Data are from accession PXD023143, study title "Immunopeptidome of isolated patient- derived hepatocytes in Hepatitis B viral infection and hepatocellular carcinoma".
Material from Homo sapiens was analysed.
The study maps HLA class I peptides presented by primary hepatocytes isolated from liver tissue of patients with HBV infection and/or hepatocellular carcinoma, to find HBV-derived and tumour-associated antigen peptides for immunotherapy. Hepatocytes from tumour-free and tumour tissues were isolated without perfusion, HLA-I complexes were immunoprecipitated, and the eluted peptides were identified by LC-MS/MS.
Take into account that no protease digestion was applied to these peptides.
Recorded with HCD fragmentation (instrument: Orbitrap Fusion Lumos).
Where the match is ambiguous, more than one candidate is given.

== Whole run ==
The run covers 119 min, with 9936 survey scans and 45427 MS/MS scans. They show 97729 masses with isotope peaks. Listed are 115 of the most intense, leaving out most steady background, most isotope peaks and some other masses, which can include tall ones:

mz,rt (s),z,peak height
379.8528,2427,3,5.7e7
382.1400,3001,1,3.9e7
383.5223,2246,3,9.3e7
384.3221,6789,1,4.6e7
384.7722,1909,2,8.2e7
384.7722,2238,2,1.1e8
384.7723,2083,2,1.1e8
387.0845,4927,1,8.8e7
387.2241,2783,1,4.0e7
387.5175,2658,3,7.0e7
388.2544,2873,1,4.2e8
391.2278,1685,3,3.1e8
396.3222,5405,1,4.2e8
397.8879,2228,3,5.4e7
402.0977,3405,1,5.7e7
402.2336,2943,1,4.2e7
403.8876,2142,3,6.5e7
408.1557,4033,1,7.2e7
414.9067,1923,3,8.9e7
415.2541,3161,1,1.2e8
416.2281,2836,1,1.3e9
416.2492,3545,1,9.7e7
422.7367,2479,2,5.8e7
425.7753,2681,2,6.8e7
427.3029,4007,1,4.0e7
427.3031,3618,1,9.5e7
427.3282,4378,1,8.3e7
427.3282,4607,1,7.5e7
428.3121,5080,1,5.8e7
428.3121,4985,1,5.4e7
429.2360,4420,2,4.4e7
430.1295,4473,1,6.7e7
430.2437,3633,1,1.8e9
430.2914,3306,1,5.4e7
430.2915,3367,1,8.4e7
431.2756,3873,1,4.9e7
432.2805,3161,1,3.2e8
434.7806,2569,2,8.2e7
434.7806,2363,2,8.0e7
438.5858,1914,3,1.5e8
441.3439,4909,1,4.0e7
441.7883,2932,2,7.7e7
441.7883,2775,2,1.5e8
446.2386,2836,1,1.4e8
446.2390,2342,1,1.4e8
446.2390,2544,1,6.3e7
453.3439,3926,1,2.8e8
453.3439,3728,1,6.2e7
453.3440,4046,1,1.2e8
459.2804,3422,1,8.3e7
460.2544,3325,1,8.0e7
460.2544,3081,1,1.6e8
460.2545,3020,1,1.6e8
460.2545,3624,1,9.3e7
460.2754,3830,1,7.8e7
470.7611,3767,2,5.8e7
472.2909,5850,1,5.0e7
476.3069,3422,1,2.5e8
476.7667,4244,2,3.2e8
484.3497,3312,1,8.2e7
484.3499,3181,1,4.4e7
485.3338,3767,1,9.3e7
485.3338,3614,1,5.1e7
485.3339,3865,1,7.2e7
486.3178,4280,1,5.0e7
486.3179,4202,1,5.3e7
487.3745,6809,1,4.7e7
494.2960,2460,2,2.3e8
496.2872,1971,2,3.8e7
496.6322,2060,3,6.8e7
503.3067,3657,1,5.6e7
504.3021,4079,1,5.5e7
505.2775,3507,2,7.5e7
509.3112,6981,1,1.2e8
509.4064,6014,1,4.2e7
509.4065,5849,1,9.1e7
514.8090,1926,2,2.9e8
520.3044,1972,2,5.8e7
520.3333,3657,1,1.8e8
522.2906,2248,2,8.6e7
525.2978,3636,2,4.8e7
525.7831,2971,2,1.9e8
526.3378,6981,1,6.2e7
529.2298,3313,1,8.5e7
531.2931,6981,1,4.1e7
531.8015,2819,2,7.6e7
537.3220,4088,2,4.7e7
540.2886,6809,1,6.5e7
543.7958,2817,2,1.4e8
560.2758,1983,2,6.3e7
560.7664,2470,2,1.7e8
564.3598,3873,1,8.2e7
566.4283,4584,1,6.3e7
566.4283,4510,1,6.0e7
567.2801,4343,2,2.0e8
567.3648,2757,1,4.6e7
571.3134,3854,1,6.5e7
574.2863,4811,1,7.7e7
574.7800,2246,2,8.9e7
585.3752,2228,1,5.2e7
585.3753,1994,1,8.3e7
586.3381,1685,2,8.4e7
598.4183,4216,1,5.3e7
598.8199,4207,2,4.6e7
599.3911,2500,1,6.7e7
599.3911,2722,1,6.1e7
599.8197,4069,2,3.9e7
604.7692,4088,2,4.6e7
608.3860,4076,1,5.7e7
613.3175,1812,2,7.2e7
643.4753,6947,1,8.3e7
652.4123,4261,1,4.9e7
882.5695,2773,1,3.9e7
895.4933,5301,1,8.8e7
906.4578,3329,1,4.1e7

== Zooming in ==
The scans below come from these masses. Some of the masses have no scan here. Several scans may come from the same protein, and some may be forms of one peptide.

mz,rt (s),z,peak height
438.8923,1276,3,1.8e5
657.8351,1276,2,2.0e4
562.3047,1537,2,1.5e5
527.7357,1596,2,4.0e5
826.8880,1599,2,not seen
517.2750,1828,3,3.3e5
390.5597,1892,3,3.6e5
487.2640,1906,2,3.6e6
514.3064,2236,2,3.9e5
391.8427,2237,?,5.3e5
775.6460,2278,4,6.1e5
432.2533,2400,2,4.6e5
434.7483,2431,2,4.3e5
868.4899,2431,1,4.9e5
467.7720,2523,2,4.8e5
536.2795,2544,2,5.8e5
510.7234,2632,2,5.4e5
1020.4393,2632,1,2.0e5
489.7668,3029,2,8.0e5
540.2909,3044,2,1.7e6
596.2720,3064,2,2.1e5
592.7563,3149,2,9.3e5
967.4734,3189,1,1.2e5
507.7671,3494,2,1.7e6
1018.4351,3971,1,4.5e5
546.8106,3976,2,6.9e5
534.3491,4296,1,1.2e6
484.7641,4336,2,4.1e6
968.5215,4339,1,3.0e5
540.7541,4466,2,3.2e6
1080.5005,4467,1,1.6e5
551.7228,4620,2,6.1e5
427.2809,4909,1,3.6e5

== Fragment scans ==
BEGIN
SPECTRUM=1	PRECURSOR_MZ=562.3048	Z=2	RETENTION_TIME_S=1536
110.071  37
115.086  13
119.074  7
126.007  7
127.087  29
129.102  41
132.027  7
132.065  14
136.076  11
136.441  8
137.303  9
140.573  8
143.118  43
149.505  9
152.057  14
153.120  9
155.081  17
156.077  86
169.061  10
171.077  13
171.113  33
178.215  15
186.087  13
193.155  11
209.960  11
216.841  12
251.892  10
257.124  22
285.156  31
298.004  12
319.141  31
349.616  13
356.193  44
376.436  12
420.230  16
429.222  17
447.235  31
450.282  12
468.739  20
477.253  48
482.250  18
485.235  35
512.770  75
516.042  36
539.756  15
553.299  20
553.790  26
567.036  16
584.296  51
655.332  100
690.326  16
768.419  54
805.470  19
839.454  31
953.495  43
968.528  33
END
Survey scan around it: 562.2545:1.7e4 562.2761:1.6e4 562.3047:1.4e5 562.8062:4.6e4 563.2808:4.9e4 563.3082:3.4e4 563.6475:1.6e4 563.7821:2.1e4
Matched peaks:
* 156.077 = y1 +H
* 319.141 = y2 +Y
* 447.235 = y3 +K
* 584.296 = y4 +H
* 655.332 = y5 +A
* 768.419 = y6 +L
* 839.454 = y7 +A
* 420.230 = y7²⁺
* 953.495 = y8 +N
* 477.253 = y8²⁺
* 512.770 = y9²⁺ +A
* 171.113 = b2 +VA
* 285.156 = b3 +N
* 356.193 = b4 +A
* 805.470 = b8
* 968.528 = b9 +Y
* 429.222 = y3-H2O
* 468.739 = y8-NH3²⁺
* 143.118 = a2
* 553.299 = parent-H2O²⁺
* 553.790 = parent-NH3²⁺
* 186.087 = int AN
* 257.124 = int ANA
* 450.282 = int LAHK
* 110.071 = imm H
* 136.076 = imm Y
Potential peptides:
1. VANALAHKYH (0.99)

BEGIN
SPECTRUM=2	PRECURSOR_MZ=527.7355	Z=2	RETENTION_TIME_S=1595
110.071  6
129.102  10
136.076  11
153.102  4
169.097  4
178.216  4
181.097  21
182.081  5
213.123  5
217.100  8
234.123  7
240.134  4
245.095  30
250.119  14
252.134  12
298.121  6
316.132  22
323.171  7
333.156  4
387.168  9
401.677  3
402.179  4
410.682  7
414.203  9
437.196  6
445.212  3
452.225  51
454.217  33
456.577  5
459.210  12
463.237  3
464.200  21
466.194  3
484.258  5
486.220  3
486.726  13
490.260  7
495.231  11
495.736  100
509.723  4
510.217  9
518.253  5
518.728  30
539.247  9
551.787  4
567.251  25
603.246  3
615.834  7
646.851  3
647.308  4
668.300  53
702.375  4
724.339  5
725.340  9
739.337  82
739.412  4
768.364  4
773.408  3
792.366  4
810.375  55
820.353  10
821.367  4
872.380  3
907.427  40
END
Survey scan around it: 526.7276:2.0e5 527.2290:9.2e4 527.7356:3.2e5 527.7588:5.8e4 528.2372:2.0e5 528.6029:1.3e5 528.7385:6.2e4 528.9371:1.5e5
Matched peaks:
* 182.081 = y1 +Y
* 452.225 = y3 +NR
* 567.251 = y4 +D
* 668.300 = y5 +T
* 739.337 = y6 +A
* 810.375 = y7 +A
* 907.427 = y8 +P
* 454.217 = y8²⁺
* 245.095 = b2 +M(+15.99)P
* 316.132 = b3 +A
* 387.168 = b4 +A
* 603.246 = b6 +TD
* 437.196 = b8²⁺ +NR
* 792.366 = y7-H2O
* 445.212 = y8-H2O²⁺
* 181.097 = b2-CH4SO
* 252.134 = b3-CH4SO
* 298.121 = b3-H2O
* 323.171 = b4-CH4SO
* 539.247 = b6-CH4SO
* 217.100 = a2
* 495.736 = parent-CH4SO²⁺
* 518.728 = parent-H2O²⁺
* 169.097 = int PA
* 240.134 = int PAA
* 136.076 = imm Y
Potential peptides:
1. M(+15.99)PAATDNRY (0.99)

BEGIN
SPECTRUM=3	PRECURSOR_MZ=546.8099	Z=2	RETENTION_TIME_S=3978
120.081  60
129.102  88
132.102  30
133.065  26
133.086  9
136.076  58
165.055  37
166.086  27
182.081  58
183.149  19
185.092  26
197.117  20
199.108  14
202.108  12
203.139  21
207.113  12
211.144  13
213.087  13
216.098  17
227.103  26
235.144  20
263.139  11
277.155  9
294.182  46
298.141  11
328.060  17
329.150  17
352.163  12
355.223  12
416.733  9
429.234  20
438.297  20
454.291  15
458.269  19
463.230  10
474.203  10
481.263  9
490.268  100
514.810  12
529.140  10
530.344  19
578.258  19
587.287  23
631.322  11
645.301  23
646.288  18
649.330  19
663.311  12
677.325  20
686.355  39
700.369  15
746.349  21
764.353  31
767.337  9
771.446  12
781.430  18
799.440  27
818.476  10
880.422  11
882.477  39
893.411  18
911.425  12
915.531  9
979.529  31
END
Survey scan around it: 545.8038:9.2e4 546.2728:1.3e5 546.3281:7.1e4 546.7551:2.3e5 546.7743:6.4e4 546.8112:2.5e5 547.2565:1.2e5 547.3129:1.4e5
Matched peaks:
* 166.086 = y1 +F
* 294.182 = y2 +K
* 781.430 = y6
* 882.477 = y7 +T
* 979.529 = y8 +P
* 490.268 = y8²⁺
* 211.144 = b2 +LP
* 587.287 = b5 +TQM(+15.99)
* 700.369 = b6 +L
* 799.440 = b7 +V
* 277.155 = y2-NH3
* 818.476 = y7-CH4SO
* 915.531 = y8-CH4SO
* 458.269 = y8-CH4SO²⁺
* 481.263 = y8-H2O²⁺
* 183.149 = a2
* 771.446 = a7
* 514.810 = parent-CH4SO²⁺
* 474.203 = int PTQM(+15.99)
* 686.355 = int PTQM(+15.99)LV
* 120.081 = imm F
Potential peptides:
1. LPTQM(+15.99)LVKF (0.99)

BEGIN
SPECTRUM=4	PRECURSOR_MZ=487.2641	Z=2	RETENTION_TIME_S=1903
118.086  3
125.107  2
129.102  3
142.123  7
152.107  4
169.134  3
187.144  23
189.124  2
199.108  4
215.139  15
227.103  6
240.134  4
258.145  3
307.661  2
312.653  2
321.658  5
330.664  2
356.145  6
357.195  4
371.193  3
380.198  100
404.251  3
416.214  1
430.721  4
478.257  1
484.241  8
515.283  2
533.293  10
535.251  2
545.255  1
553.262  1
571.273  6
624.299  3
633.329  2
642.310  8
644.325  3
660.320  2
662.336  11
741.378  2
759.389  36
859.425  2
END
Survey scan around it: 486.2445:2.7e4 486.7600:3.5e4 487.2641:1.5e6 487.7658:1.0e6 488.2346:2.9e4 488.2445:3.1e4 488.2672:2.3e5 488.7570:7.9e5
Matched peaks:
* 118.086 = y1 +V
* 189.124 = y2 +A
* 404.251 = y4 +KS
* 533.293 = y5 +E
* 662.336 = y6 +E
* 759.389 = y7 +P
* 380.198 = y7²⁺
* 430.721 = y8²⁺ +T
* 215.139 = b2 +LT
* 258.145 = y3-H2O
* 515.283 = y5-H2O
* 644.325 = y6-H2O
* 741.378 = y7-H2O
* 371.193 = y7-H2O²⁺
* 187.144 = a2
* 478.257 = parent-H2O²⁺
* 199.108 = int TP
* 227.103 = int PE
* 356.145 = int PEE
* 416.214 = int EKSA
* 484.241 = int PEEK
* 571.273 = int PEEKS
* 642.310 = int PEEKSA
Potential peptides:
1. LTPEEKSAV (0.99)

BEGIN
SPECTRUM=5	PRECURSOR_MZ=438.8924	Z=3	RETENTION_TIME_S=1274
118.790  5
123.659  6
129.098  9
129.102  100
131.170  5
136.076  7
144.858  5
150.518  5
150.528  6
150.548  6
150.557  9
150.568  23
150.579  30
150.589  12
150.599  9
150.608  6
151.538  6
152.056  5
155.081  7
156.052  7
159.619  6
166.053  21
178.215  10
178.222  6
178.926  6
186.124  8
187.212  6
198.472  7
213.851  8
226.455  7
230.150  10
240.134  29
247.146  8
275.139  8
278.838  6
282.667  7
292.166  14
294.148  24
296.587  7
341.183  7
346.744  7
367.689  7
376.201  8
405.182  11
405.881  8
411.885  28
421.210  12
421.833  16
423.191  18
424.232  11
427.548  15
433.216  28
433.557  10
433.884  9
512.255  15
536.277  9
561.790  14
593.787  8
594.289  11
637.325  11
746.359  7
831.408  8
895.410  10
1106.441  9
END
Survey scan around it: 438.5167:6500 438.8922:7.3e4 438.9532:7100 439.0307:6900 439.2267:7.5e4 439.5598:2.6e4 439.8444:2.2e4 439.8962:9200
Matched peaks:
* 166.053 = y1 +M(+15.99)
* 294.148 = y2 +K
* 423.191 = y3 +E
* 536.277 = y4 +I
* 637.325 = y5 +T
* 895.410 = y7 +EE
* 512.255 = y8²⁺ +K
* 593.787 = y9²⁺ +Y
* 292.166 = b2 +KY
* 230.150 = y2-CH4SO
* 405.182 = y3-H2O
* 831.408 = y7-CH4SO
* 561.790 = y9-CH4SO²⁺
* 275.139 = b2-NH3
* 433.216 = parent-NH3³⁺
* 421.210 = int YKE
* 136.076 = imm Y
* 594.289 = y9²⁺+i
Potential peptides:
1. KYKEETIEKM(+15.99) (0.99)

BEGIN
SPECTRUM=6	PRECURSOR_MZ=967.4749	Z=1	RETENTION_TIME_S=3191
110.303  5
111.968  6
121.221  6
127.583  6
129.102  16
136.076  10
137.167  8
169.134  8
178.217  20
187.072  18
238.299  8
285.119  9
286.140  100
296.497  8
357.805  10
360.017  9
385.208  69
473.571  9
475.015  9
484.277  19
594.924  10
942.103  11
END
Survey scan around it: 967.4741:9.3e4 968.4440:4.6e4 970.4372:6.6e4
Matched peaks:
* 187.072 = b2 +DA
* 286.140 = b3 +V
* 385.208 = b4 +V
* 484.277 = b5 +V
* 136.076 = imm Y
Potential peptides:
1. DAVVVSTNY (0.95)

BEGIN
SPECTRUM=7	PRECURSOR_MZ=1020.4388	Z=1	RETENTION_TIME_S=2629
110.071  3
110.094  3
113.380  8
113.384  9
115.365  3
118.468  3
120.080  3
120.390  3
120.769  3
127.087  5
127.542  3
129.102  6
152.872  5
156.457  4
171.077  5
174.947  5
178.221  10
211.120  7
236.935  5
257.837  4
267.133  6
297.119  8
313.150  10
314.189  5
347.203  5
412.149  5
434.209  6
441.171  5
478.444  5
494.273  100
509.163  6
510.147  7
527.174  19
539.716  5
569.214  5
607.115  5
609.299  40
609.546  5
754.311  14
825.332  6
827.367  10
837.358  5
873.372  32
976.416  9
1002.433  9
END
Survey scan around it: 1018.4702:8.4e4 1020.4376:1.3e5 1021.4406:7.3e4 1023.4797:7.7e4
Matched peaks:
* 267.133 = y2 +TF
* 494.273 = y4 +AR
* 609.299 = y5 +D
* 297.119 = b3 +(-17.03)-QAN
* 412.149 = b4 +D
* 527.174 = b5 +D
* 754.311 = b7 +AR
* 509.163 = b5-H2O
* 510.147 = b5-NH3
* 837.358 = b8-H2O
* 1002.433 = parent-H2O
* 120.080 = imm F
Potential peptides:
1. (-17.03)-QANDDARTF (0.99)

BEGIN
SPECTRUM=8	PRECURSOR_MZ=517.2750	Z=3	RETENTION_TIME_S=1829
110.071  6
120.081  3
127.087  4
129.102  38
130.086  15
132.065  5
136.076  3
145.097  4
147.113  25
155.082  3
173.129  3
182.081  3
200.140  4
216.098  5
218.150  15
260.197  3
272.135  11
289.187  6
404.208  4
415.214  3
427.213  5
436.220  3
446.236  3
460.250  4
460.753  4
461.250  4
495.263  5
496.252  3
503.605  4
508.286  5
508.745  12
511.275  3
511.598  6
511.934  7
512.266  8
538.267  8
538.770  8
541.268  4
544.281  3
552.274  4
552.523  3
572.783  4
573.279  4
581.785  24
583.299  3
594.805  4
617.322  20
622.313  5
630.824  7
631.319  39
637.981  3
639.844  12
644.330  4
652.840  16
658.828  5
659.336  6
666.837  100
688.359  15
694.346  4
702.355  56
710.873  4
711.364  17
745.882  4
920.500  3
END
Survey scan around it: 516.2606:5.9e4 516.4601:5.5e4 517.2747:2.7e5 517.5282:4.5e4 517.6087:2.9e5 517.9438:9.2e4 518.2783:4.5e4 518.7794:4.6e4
Matched peaks:
* 147.113 = y1 +K
* 218.150 = y2 +A
* 289.187 = y3 +A
* 145.097 = y3²⁺
* 639.844 = y11²⁺
* 272.135 = b2 +RD
* 538.267 = b8²⁺
* 581.785 = b9²⁺ +S
* 631.319 = b10²⁺ +V
* 666.837 = b11²⁺ +A
* 702.355 = b12²⁺ +A
* 129.102 = y1-H2O
* 130.086 = y1-NH3
* 200.140 = y2-H2O
* 688.359 = y12-H2O²⁺
* 572.783 = b9-H2O²⁺
* 622.313 = b10-H2O²⁺
* 511.275 = parent-H2O³⁺
* 511.598 = parent-NH3³⁺
* 136.076 = imm Y
* 511.934 = parent-NH3³⁺+i
* 512.266 = parent-NH3³⁺+2i
* 538.770 = b8²⁺+i
* 573.279 = b9-H2O²⁺+i
Potential peptides:
1. RDVRQQYESVAAK (0.99)

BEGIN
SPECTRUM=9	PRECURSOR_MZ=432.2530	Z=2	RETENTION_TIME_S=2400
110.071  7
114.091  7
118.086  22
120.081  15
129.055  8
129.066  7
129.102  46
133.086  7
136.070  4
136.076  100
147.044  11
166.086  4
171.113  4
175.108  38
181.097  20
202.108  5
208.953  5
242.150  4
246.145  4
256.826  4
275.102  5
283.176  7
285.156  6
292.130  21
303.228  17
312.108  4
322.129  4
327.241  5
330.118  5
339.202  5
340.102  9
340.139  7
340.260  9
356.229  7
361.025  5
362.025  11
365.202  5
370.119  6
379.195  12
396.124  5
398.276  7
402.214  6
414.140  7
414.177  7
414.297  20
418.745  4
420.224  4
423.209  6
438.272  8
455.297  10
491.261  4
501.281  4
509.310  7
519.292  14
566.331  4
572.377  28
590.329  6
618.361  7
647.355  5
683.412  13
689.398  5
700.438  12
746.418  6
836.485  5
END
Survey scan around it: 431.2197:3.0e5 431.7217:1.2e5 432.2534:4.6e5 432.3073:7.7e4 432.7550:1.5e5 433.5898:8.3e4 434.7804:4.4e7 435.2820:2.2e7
Matched peaks:
* 118.086 = y1 +V
* 175.108 = y2 +G
* 246.145 = y3 +A
* 572.377 = y6 +KVV
* 700.438 = y7 +Q
* 292.130 = b2 +YQ
* 420.224 = b3 +K
* 519.292 = b4 +V
* 618.361 = b5 +V
* 689.398 = b6 +A
* 746.418 = b7 +G
* 683.412 = y7-NH3
* 275.102 = b2-NH3
* 402.214 = b3-H2O
* 501.281 = b4-H2O
* 365.202 = b7-NH3²⁺
* 129.066 = int AG
* 171.113 = int VA
* 327.241 = int KVV
* 356.229 = int QKV
* 398.276 = int KVVA
* 455.297 = int QKVV
* 136.076 = imm Y
Potential peptides:
1. YQKVVAGV (0.99)

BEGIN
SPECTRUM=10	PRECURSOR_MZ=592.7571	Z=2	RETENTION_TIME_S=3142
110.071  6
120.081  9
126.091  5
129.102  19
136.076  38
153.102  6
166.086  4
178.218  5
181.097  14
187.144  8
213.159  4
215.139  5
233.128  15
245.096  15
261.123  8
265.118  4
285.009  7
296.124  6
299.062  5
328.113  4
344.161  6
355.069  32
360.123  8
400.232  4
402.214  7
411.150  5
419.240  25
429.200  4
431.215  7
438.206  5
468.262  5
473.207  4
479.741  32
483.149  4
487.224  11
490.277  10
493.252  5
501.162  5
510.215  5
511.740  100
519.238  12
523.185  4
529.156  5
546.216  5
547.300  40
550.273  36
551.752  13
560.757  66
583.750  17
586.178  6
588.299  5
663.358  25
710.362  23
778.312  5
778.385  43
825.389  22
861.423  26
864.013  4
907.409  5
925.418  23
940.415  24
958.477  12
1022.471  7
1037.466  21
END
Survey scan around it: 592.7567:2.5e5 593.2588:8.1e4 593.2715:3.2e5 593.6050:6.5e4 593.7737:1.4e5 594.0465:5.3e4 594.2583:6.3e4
Matched peaks:
* 166.086 = y1 +F
* 419.240 = y3 +PR
* 490.277 = y4 +A
* 547.300 = y5 +G
* 710.362 = y6 +Y
* 825.389 = y7 +D
* 940.415 = y8 +D
* 1037.466 = y9 +P
* 519.238 = y9²⁺
* 245.096 = b2 +M(+15.99)P
* 360.123 = b3 +D
* 510.215 = b9²⁺
* 402.214 = y3-NH3
* 181.097 = b2-CH4SO
* 296.124 = b3-CH4SO
* 411.150 = b4-CH4SO
* 560.757 = parent-CH4SO²⁺
* 583.750 = parent-H2O²⁺
* 328.113 = int PDD
* 120.081 = imm F
* 136.076 = imm Y
Potential peptides:
1. M(+15.99)PDDYGAPRF (0.99)

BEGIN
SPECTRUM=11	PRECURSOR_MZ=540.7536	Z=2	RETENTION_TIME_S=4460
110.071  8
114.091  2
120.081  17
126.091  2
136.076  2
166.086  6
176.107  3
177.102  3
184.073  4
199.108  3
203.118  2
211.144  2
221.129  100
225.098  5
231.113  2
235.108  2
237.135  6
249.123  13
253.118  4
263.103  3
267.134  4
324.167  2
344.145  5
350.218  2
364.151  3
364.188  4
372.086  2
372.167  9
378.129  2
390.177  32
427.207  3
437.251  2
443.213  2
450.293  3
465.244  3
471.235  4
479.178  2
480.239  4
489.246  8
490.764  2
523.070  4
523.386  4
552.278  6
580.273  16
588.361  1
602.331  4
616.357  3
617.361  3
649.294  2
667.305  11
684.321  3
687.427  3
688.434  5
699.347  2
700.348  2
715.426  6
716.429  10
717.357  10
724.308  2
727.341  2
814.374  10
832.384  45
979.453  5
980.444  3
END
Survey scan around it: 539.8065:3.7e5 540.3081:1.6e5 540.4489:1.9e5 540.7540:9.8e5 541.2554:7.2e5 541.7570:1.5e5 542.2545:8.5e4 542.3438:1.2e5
Matched peaks:
* 166.086 = y1 +F
* 253.118 = y2 +S
* 390.177 = y3 +H
* 489.246 = y4 +V
* 602.331 = y5 +I
* 717.357 = y6 +D
* 832.384 = y7 +D
* 979.453 = y8 +F
* 249.123 = b2 +TF
* 364.151 = b3 +D
* 479.178 = b4 +D
* 235.108 = y2-H2O
* 372.167 = y3-H2O
* 471.235 = y4-H2O
* 699.347 = y6-H2O
* 814.374 = y7-H2O
* 231.113 = b2-H2O
* 221.129 = a2
* 225.098 = int HS
* 237.135 = int VH
* 263.103 = int FD
* 324.167 = int VHS
* 344.145 = int DDI
* 350.218 = int IVH
* 378.129 = int FDD
* 437.251 = int IVHS
* 443.213 = int DDIV
* 465.244 = int DIVH
* 110.071 = imm H
* 120.081 = imm F
Potential peptides:
1. TFDDIVHSF (0.99)

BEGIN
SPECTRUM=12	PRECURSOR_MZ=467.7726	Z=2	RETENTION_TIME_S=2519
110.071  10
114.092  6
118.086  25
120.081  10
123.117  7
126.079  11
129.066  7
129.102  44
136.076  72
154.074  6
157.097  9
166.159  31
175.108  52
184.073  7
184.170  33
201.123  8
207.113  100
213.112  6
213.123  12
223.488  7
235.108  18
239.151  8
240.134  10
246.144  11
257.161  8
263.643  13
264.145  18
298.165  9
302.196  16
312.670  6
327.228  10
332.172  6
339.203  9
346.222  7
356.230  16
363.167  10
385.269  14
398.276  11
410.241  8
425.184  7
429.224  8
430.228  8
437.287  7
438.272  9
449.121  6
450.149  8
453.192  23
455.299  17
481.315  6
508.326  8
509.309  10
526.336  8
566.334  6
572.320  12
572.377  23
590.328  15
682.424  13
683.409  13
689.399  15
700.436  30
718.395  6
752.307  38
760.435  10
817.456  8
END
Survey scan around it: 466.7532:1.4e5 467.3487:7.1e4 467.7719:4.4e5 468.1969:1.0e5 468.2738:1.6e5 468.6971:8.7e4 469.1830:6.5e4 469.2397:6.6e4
Relative to scan 9, the neutral mass is about 71.04 Da heavier. Shared peaks include that scan's y1, y2, y3, y6 and y7. Shifted by that mass: that scan's b2 to 363.167 (b3 here), b4 to 590.328 (b5 here), b5 to 689.399 (b6 here), b6 to 760.435 (b7 here), b7 to 817.456 (b8 here).
Matched peaks:
* 118.086 = y1 +V
* 175.108 = y2 +G
* 246.144 = y3 +A
* 572.377 = y6 +KVV
* 700.436 = y7 +Q
* 235.108 = b2 +AY
* 363.167 = b3 +Q
* 590.328 = b5 +KV
* 689.399 = b6 +V
* 760.435 = b7 +A
* 817.456 = b8 +G
* 157.097 = y2-H2O
* 683.409 = y7-NH3
* 572.320 = b5-H2O
* 207.113 = a2
* 129.066 = int AG
* 257.161 = int QK
* 356.230 = int QKV
* 398.276 = int KVVA
* 455.299 = int QKVV
* 136.076 = imm Y
Potential peptides:
1. AYQKVVAGV (0.99)

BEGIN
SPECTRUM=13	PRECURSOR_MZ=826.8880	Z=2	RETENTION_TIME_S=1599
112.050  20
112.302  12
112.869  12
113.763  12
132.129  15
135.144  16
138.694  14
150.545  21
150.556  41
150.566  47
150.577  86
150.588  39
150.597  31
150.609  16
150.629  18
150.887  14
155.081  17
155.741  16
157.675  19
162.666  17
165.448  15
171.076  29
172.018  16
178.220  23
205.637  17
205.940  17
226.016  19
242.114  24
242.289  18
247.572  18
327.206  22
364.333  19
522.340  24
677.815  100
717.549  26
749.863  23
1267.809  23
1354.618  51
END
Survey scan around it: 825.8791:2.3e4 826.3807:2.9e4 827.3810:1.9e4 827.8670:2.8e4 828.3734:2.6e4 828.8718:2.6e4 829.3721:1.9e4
Matched peaks: no ion series assigned
Potential peptides: none found

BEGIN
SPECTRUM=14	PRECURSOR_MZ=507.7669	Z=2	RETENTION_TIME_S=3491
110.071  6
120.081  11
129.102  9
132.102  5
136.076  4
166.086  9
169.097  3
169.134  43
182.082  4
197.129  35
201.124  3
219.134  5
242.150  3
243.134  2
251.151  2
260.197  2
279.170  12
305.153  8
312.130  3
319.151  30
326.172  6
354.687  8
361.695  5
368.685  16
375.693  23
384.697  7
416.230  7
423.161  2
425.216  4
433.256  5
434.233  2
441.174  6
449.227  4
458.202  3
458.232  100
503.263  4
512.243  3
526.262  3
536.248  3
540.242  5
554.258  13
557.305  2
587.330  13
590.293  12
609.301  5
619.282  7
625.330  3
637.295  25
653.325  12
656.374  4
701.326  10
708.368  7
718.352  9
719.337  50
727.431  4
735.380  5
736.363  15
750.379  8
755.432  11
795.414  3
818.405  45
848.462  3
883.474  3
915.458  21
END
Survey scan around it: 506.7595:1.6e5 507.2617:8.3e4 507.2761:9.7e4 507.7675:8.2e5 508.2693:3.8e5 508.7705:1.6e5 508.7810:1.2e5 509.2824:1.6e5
Matched peaks:
* 166.086 = y1 +F
* 279.170 = y2 +L
* 416.230 = y3 +H
* 503.263 = y4 +S
* 590.293 = y5 +S
* 719.337 = y6 +E
* 818.405 = y7 +V
* 915.458 = y8 +P
* 458.232 = y8²⁺
* 197.129 = b2 +VP
* 736.363 = b7
* 368.685 = b7²⁺
* 701.326 = y6-H2O
* 449.227 = y8-H2O²⁺
* 718.352 = b7-H2O
* 169.134 = a2
* 708.368 = a7
* 251.151 = int HL
* 312.130 = int SSH
* 326.172 = int PVE
* 425.216 = int SSHL
* 441.174 = int ESSH
* 637.295 = int PVESSH
* 110.071 = imm H
* 120.081 = imm F
Potential peptides:
1. VPVESSHLF (0.99)

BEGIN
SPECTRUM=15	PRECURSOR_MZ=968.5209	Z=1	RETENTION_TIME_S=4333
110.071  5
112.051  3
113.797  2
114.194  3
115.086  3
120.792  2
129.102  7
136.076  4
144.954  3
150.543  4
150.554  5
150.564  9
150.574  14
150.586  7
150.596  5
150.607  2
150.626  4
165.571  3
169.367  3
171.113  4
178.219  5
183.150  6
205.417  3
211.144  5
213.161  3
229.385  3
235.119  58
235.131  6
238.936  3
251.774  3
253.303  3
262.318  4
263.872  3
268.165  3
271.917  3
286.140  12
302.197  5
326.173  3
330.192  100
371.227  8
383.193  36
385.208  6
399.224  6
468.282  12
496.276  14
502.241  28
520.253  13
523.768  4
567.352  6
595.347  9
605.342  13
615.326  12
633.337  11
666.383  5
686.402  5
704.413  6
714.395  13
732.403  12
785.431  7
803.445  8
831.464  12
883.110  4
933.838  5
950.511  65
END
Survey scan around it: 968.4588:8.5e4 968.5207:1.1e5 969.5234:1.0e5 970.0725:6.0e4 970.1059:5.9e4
Matched peaks:
* 831.464 = y8
* 235.119 = b2 +HP
* 520.253 = b5 +LGD
* 633.337 = b6 +I
* 732.403 = b7 +V
* 803.445 = b8 +A
* 502.241 = b5-H2O
* 615.326 = b6-H2O
* 714.395 = b7-H2O
* 785.431 = b8-H2O
* 605.342 = a6
* 704.413 = a7
* 950.511 = parent-H2O
* 268.165 = int PLG
* 286.140 = int LGD
* 383.193 = int PLGD
* 385.208 = int GDIV
* 399.224 = int LGDI
* 496.276 = int PLGDI
* 595.347 = int PLGDIV
* 110.071 = imm H
Potential peptides:
1. HPLGDIVAF (0.99)

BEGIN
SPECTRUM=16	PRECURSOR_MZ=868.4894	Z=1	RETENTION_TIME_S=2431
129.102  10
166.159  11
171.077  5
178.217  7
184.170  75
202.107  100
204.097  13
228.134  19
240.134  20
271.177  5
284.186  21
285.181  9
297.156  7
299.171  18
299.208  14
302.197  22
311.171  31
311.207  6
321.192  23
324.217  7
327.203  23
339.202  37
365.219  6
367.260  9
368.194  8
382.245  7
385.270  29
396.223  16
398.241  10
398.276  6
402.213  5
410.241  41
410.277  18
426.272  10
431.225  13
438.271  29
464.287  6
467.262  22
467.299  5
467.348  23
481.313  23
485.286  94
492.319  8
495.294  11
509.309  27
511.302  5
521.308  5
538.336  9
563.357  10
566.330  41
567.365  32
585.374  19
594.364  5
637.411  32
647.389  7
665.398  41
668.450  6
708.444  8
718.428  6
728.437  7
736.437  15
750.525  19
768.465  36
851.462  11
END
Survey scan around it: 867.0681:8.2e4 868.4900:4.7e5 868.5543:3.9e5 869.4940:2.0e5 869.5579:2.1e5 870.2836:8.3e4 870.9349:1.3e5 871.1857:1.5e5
Matched peaks:
* 204.097 = y2 +AN
* 431.225 = y5 +AGV
* 240.134 = b2 +(-17.03)-QK
* 339.202 = b3 +V
* 438.271 = b4 +V
* 509.309 = b5 +A
* 566.330 = b6 +G
* 665.398 = b7 +V
* 736.437 = b8 +A
* 647.389 = b7-H2O
* 718.428 = b8-H2O
* 311.207 = a3
* 410.277 = a4
* 481.313 = a5
* 538.336 = a6
* 708.444 = a8
* 851.462 = parent-NH3
* 228.134 = int VAG
* 299.171 = int AGVA
* 327.203 = int VVAG
* 398.276 = int KVVA
Potential peptides:
1. (-17.03)-QKVVAGVAN (0.99)

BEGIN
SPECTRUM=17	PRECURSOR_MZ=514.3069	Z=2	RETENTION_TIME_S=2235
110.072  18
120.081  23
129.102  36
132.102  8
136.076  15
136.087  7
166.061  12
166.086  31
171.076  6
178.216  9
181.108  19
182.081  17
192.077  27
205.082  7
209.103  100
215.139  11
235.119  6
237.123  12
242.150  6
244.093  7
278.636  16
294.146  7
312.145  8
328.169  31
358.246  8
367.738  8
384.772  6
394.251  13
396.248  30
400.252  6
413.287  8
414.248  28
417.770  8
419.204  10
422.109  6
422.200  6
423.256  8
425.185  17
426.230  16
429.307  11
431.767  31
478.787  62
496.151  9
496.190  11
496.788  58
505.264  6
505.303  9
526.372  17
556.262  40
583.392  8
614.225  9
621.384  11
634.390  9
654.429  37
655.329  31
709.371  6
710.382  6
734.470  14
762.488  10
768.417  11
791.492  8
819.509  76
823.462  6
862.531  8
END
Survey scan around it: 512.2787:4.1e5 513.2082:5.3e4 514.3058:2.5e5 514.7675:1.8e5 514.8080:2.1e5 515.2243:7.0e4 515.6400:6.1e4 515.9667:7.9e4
Matched peaks:
* 166.086 = y1 +F
* 237.123 = y2 +A
* 294.146 = y3 +G
* 634.390 = y6 +KVL
* 762.488 = y7 +K
* 819.509 = y8 +G
* 478.787 = y9²⁺ +H
* 209.103 = b2 +AH
* 621.384 = b6
* 734.470 = b7 +L
* 367.738 = b7²⁺
* 791.492 = b8 +G
* 396.248 = b8²⁺
* 862.531 = b9 +A
* 431.767 = b9²⁺
* 423.256 = b9-NH3²⁺
* 181.108 = a2
* 505.303 = parent-H2O²⁺
* 242.150 = int LGA
* 413.287 = int GKKV
* 110.072 = imm H
* 120.081 = imm F
Potential peptides:
1. AHGKKVLGAF (0.99)

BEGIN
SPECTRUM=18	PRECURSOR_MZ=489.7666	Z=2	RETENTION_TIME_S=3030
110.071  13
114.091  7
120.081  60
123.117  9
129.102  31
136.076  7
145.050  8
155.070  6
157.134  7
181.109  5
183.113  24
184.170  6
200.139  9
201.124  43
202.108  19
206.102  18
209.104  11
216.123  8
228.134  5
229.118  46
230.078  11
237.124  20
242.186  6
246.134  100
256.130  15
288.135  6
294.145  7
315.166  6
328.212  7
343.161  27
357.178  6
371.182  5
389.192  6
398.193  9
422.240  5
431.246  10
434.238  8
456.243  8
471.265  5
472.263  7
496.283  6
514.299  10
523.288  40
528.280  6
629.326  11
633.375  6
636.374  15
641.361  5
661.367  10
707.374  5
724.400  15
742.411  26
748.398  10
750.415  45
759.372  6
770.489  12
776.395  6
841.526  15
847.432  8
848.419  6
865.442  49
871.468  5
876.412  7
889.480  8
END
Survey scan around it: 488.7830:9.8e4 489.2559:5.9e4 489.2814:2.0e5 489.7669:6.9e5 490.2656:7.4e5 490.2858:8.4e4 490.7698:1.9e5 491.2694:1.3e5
Matched peaks:
* 237.124 = y2 +FA
* 523.288 = y5 +KGT
* 636.374 = y6 +L
* 750.415 = y7 +N
* 865.442 = y8 +D
* 229.118 = b2 +LD
* 343.161 = b3 +N
* 456.243 = b4 +L
* 641.361 = b6 +KG
* 742.411 = b7 +T
* 889.480 = b8 +F
* 847.432 = y8-H2O
* 848.419 = y8-NH3
* 724.400 = b7-H2O
* 871.468 = b8-H2O
* 201.124 = a2
* 315.166 = a3
* 200.139 = int NL-CO
* 228.134 = int NL
* 230.078 = int DN
* 242.186 = int LK
* 434.238 = int KGTF
* 120.081 = imm F
Potential peptides:
1. LDNLKGTFA (0.99)

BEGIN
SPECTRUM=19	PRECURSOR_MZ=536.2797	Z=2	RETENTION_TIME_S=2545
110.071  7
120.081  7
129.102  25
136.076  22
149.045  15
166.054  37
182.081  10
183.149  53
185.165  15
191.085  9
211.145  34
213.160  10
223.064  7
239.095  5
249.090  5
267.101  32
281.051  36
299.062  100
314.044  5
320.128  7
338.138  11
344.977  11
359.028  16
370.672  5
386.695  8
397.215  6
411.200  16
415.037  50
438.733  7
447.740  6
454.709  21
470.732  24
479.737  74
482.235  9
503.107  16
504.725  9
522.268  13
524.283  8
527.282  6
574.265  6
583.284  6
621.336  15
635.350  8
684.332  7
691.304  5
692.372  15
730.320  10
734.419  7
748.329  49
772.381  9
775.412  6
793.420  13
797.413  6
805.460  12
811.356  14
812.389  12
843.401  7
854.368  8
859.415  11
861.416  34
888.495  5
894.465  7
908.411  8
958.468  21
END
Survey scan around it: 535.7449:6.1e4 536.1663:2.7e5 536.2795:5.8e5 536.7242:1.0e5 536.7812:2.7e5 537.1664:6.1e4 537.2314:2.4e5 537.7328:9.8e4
Matched peaks:
* 166.054 = y1 +M(+15.99)
* 267.101 = y2 +T
* 338.138 = y3 +A
* 574.265 = y5 +HV
* 748.329 = y7 +SS
* 861.416 = y8 +I
* 958.468 = y9 +P
* 479.737 = y9²⁺
* 211.145 = b2 +LP
* 635.350 = b6
* 734.419 = b7 +V
* 805.460 = b8 +A
* 249.090 = y2-H2O
* 320.128 = y3-H2O
* 684.332 = y7-CH4SO
* 730.320 = y7-H2O
* 797.413 = y8-CH4SO
* 843.401 = y8-H2O
* 894.465 = y9-CH4SO
* 447.740 = y9-CH4SO²⁺
* 470.732 = y9-H2O²⁺
* 888.495 = b9-H2O
* 183.149 = a2
* 411.200 = int SSHV
* 522.268 = int PISSH
* 621.336 = int PISSHV
* 110.071 = imm H
Potential peptides:
1. LPISSHVATM(+15.99) (0.99)

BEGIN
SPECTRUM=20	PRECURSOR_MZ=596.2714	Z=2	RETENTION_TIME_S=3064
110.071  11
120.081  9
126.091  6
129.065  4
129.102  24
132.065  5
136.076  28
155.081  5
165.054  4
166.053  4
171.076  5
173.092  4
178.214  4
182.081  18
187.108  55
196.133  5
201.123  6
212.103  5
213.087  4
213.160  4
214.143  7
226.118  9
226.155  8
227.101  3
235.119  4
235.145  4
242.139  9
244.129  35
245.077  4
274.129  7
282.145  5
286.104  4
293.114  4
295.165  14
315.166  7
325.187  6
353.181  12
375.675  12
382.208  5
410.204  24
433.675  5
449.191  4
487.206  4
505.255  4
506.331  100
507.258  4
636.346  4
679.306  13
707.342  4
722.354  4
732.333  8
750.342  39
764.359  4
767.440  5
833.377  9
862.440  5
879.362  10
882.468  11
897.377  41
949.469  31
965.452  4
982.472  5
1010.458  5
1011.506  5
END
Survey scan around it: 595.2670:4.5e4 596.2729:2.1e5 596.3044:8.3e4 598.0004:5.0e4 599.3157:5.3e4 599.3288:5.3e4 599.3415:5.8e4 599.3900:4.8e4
Matched peaks:
* 182.081 = y1 +Y
* 295.165 = y2 +L
* 235.119 = b2 +HP
* 679.306 = b6
* 750.342 = b7 +A
* 375.675 = b7²⁺
* 897.377 = b8 +M(+15.99)
* 449.191 = b8²⁺
* 1010.458 = b9 +L
* 732.333 = b7-H2O
* 833.377 = b8-CH4SO
* 879.362 = b8-H2O
* 982.472 = a9
* 110.071 = imm H
* 136.076 = imm Y
Potential peptides:
1. HPDVTEAM(+15.99)LY (0.90)

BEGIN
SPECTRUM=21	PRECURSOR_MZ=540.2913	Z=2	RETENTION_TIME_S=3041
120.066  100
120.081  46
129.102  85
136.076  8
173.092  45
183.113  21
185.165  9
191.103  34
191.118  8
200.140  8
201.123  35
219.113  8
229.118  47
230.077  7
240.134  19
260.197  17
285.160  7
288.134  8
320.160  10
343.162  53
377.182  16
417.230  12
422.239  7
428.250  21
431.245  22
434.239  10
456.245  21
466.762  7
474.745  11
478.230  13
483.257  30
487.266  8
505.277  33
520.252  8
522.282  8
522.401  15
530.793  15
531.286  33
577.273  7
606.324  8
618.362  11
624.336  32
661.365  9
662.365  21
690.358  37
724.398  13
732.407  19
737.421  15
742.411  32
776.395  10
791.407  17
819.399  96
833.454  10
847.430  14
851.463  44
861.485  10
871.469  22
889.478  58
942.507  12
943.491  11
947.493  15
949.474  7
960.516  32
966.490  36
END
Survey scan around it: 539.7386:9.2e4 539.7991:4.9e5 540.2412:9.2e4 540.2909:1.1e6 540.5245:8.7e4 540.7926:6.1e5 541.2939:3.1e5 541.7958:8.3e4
Compared with scan 18, this peptide measures about 101.05 Da heavier. Shared peaks include scan 18's b2, b3, b4, b7 and b8. Shifted by that mass: scan 18's y5 to 624.336 (y6 here), y6 to 737.421 (y7 here), y7 to 851.463 (y8 here), y8 to 966.490 (y9 here).
Matched peaks:
* 120.066 = y1 +T
* 191.103 = y2 +A
* 624.336 = y6
* 737.421 = y7 +L
* 851.463 = y8 +N
* 966.490 = y9 +D
* 229.118 = b2 +LD
* 343.162 = b3 +N
* 456.245 = b4 +L
* 742.411 = b7 +KGT
* 889.478 = b8 +F
* 960.516 = b9 +A
* 173.092 = y2-H2O
* 320.160 = y3-H2O
* 478.230 = y5-H2O
* 606.324 = y6-H2O
* 833.454 = y8-H2O
* 417.230 = y8-H2O²⁺
* 474.745 = y9-H2O²⁺
* 724.398 = b7-H2O
* 871.469 = b8-H2O
* 942.507 = b9-H2O
* 943.491 = b9-NH3
* 201.123 = a2
* 428.250 = a4
* 861.485 = a8
* 531.286 = parent-H2O²⁺
* 191.118 = int FA-CO
* 219.113 = int FA
* 230.077 = int DN
* 377.182 = int GTFA
* 434.239 = int KGTF
* 120.081 = imm F
Potential peptides:
1. LDNLKGTFAT (0.99)

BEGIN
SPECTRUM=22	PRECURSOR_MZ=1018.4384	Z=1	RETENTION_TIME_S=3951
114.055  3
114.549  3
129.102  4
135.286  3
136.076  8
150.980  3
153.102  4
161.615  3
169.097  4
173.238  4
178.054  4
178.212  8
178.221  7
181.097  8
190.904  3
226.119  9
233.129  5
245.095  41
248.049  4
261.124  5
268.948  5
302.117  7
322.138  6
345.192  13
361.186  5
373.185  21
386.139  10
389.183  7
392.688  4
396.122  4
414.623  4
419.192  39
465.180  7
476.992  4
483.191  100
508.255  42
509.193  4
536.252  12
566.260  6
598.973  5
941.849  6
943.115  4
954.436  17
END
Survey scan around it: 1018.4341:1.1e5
Matched peaks:
* 386.139 = y3 +M(+15.99)GY
* 483.191 = y4 +P
* 261.124 = b2 +YP
* 389.183 = b4 +AG
* 536.252 = b5 +F
* 322.138 = y3-CH4SO
* 419.192 = y4-CH4SO
* 465.180 = y4-H2O
* 566.260 = y5-CH4SO
* 233.129 = a2
* 361.186 = a4
* 508.255 = a5
* 954.436 = parent-CH4SO
* 226.119 = int PAG
* 302.117 = int PM(+15.99)G
* 373.185 = int PAGF
* 136.076 = imm Y
Potential peptides:
1. YPAGFPM(+15.99)GY (0.98)

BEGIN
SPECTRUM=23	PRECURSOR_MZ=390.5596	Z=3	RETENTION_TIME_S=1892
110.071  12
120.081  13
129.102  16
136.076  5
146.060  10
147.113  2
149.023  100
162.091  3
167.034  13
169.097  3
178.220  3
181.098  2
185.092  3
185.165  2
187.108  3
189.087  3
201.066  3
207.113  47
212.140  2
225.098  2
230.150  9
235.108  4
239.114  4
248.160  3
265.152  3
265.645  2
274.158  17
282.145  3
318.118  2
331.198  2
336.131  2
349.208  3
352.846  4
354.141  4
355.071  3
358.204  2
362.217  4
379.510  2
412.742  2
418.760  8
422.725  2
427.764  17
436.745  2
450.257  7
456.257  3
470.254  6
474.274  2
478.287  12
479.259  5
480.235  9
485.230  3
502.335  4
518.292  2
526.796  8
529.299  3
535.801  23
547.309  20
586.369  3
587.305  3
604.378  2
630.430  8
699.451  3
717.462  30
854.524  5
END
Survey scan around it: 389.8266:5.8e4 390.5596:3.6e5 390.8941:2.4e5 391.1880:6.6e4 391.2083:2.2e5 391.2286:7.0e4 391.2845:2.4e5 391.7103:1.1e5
Matched peaks:
* 502.335 = y4
* 630.430 = y5 +K
* 717.462 = y6 +S
* 854.524 = y7 +H
* 427.764 = y7²⁺
* 478.287 = y8²⁺ +T
* 535.801 = y9²⁺ +D
* 699.451 = y6-H2O
* 418.760 = y7-H2O²⁺
* 526.796 = y9-H2O²⁺
* 187.108 = a2
* 336.131 = int DTH-H2O
* 354.141 = int DTH
* 110.071 = imm H
Potential peptides:
1. VDTHSKRTLL (0.99)

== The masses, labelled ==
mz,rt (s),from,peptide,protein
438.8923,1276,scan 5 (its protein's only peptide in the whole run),KYKEETIEKM(+15.99),RPL26 (rests on one peptide)
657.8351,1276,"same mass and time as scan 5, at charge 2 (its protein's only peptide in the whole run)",KYKEETIEKM(+15.99),RPL26 (rests on one peptide)
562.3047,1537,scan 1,VANALAHKYH,HBB (or a close relative)
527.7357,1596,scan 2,M(+15.99)PAATDNRY,ACY1
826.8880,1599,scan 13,unlabelled,-
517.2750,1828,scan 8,RDVRQQYESVAAK,VIM
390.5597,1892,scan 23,VDTHSKRTLL,VIM
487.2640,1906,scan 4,LTPEEKSAV,HBB (or a close relative)
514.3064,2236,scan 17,AHGKKVLGAF,HBB (or a close relative)
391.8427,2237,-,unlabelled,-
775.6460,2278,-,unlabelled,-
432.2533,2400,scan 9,YQKVVAGV,HBB (or a close relative)
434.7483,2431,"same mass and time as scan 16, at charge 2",(-17.03)-QKVVAGVAN,HBB (or a close relative)
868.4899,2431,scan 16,(-17.03)-QKVVAGVAN,HBB (or a close relative)
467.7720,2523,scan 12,AYQKVVAGV,HBB (or a close relative)
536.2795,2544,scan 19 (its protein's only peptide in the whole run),LPISSHVATM(+15.99),NAT10 (rests on one peptide)
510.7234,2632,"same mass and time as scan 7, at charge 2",(-17.03)-QANDDARTF,TRAPPC5
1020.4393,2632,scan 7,(-17.03)-QANDDARTF,TRAPPC5
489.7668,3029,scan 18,LDNLKGTFA,HBB (or a close relative)
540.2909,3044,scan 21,LDNLKGTFAT,HBB (or a close relative)
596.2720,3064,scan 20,HPDVTEAM(+15.99)LY,PABPC1 (or a close relative)
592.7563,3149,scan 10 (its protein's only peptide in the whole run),M(+15.99)PDDYGAPRF,FCF1 (rests on one peptide)
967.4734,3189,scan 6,DAVVVSTNY,AADAC
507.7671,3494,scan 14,VPVESSHLF,AADAC
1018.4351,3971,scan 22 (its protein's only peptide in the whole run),YPAGFPM(+15.99)GY,FAM168B (rests on one peptide)
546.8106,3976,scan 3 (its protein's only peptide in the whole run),LPTQM(+15.99)LVKF,AXL (rests on one peptide)
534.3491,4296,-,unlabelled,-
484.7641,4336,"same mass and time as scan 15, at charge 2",HPLGDIVAF,FASN
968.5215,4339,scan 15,HPLGDIVAF,FASN
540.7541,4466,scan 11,TFDDIVHSF,FASN
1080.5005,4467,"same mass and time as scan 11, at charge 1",TFDDIVHSF,FASN
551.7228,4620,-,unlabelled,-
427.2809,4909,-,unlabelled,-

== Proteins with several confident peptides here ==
- Scans 1, 4, 9, 12, 16, 17, 18 and 21: 8 peptides of Hemoglobin subunit beta (HBB, P68871). These scans cover residues 4-12, 63-72, 79-88 and 130-147 of its 147 residues. 5 of the peptides could also come from a close relative.
- Scans 6 and 14: 2 peptides of Arylacetamide deacetylase (AADAC, P22760). These scans cover residues 137-145 and 270-278 of its 399 residues.
- Scans 8 and 23: 2 peptides of Vimentin (VIM, P08670). These scans cover residues 270-282 and 434-443 of its 466 residues.
- Scans 11 and 15: 2 peptides of Fatty acid synthase (FASN, P49327). These scans cover residues 545-553 and 1351-1359 of its 2511 residues.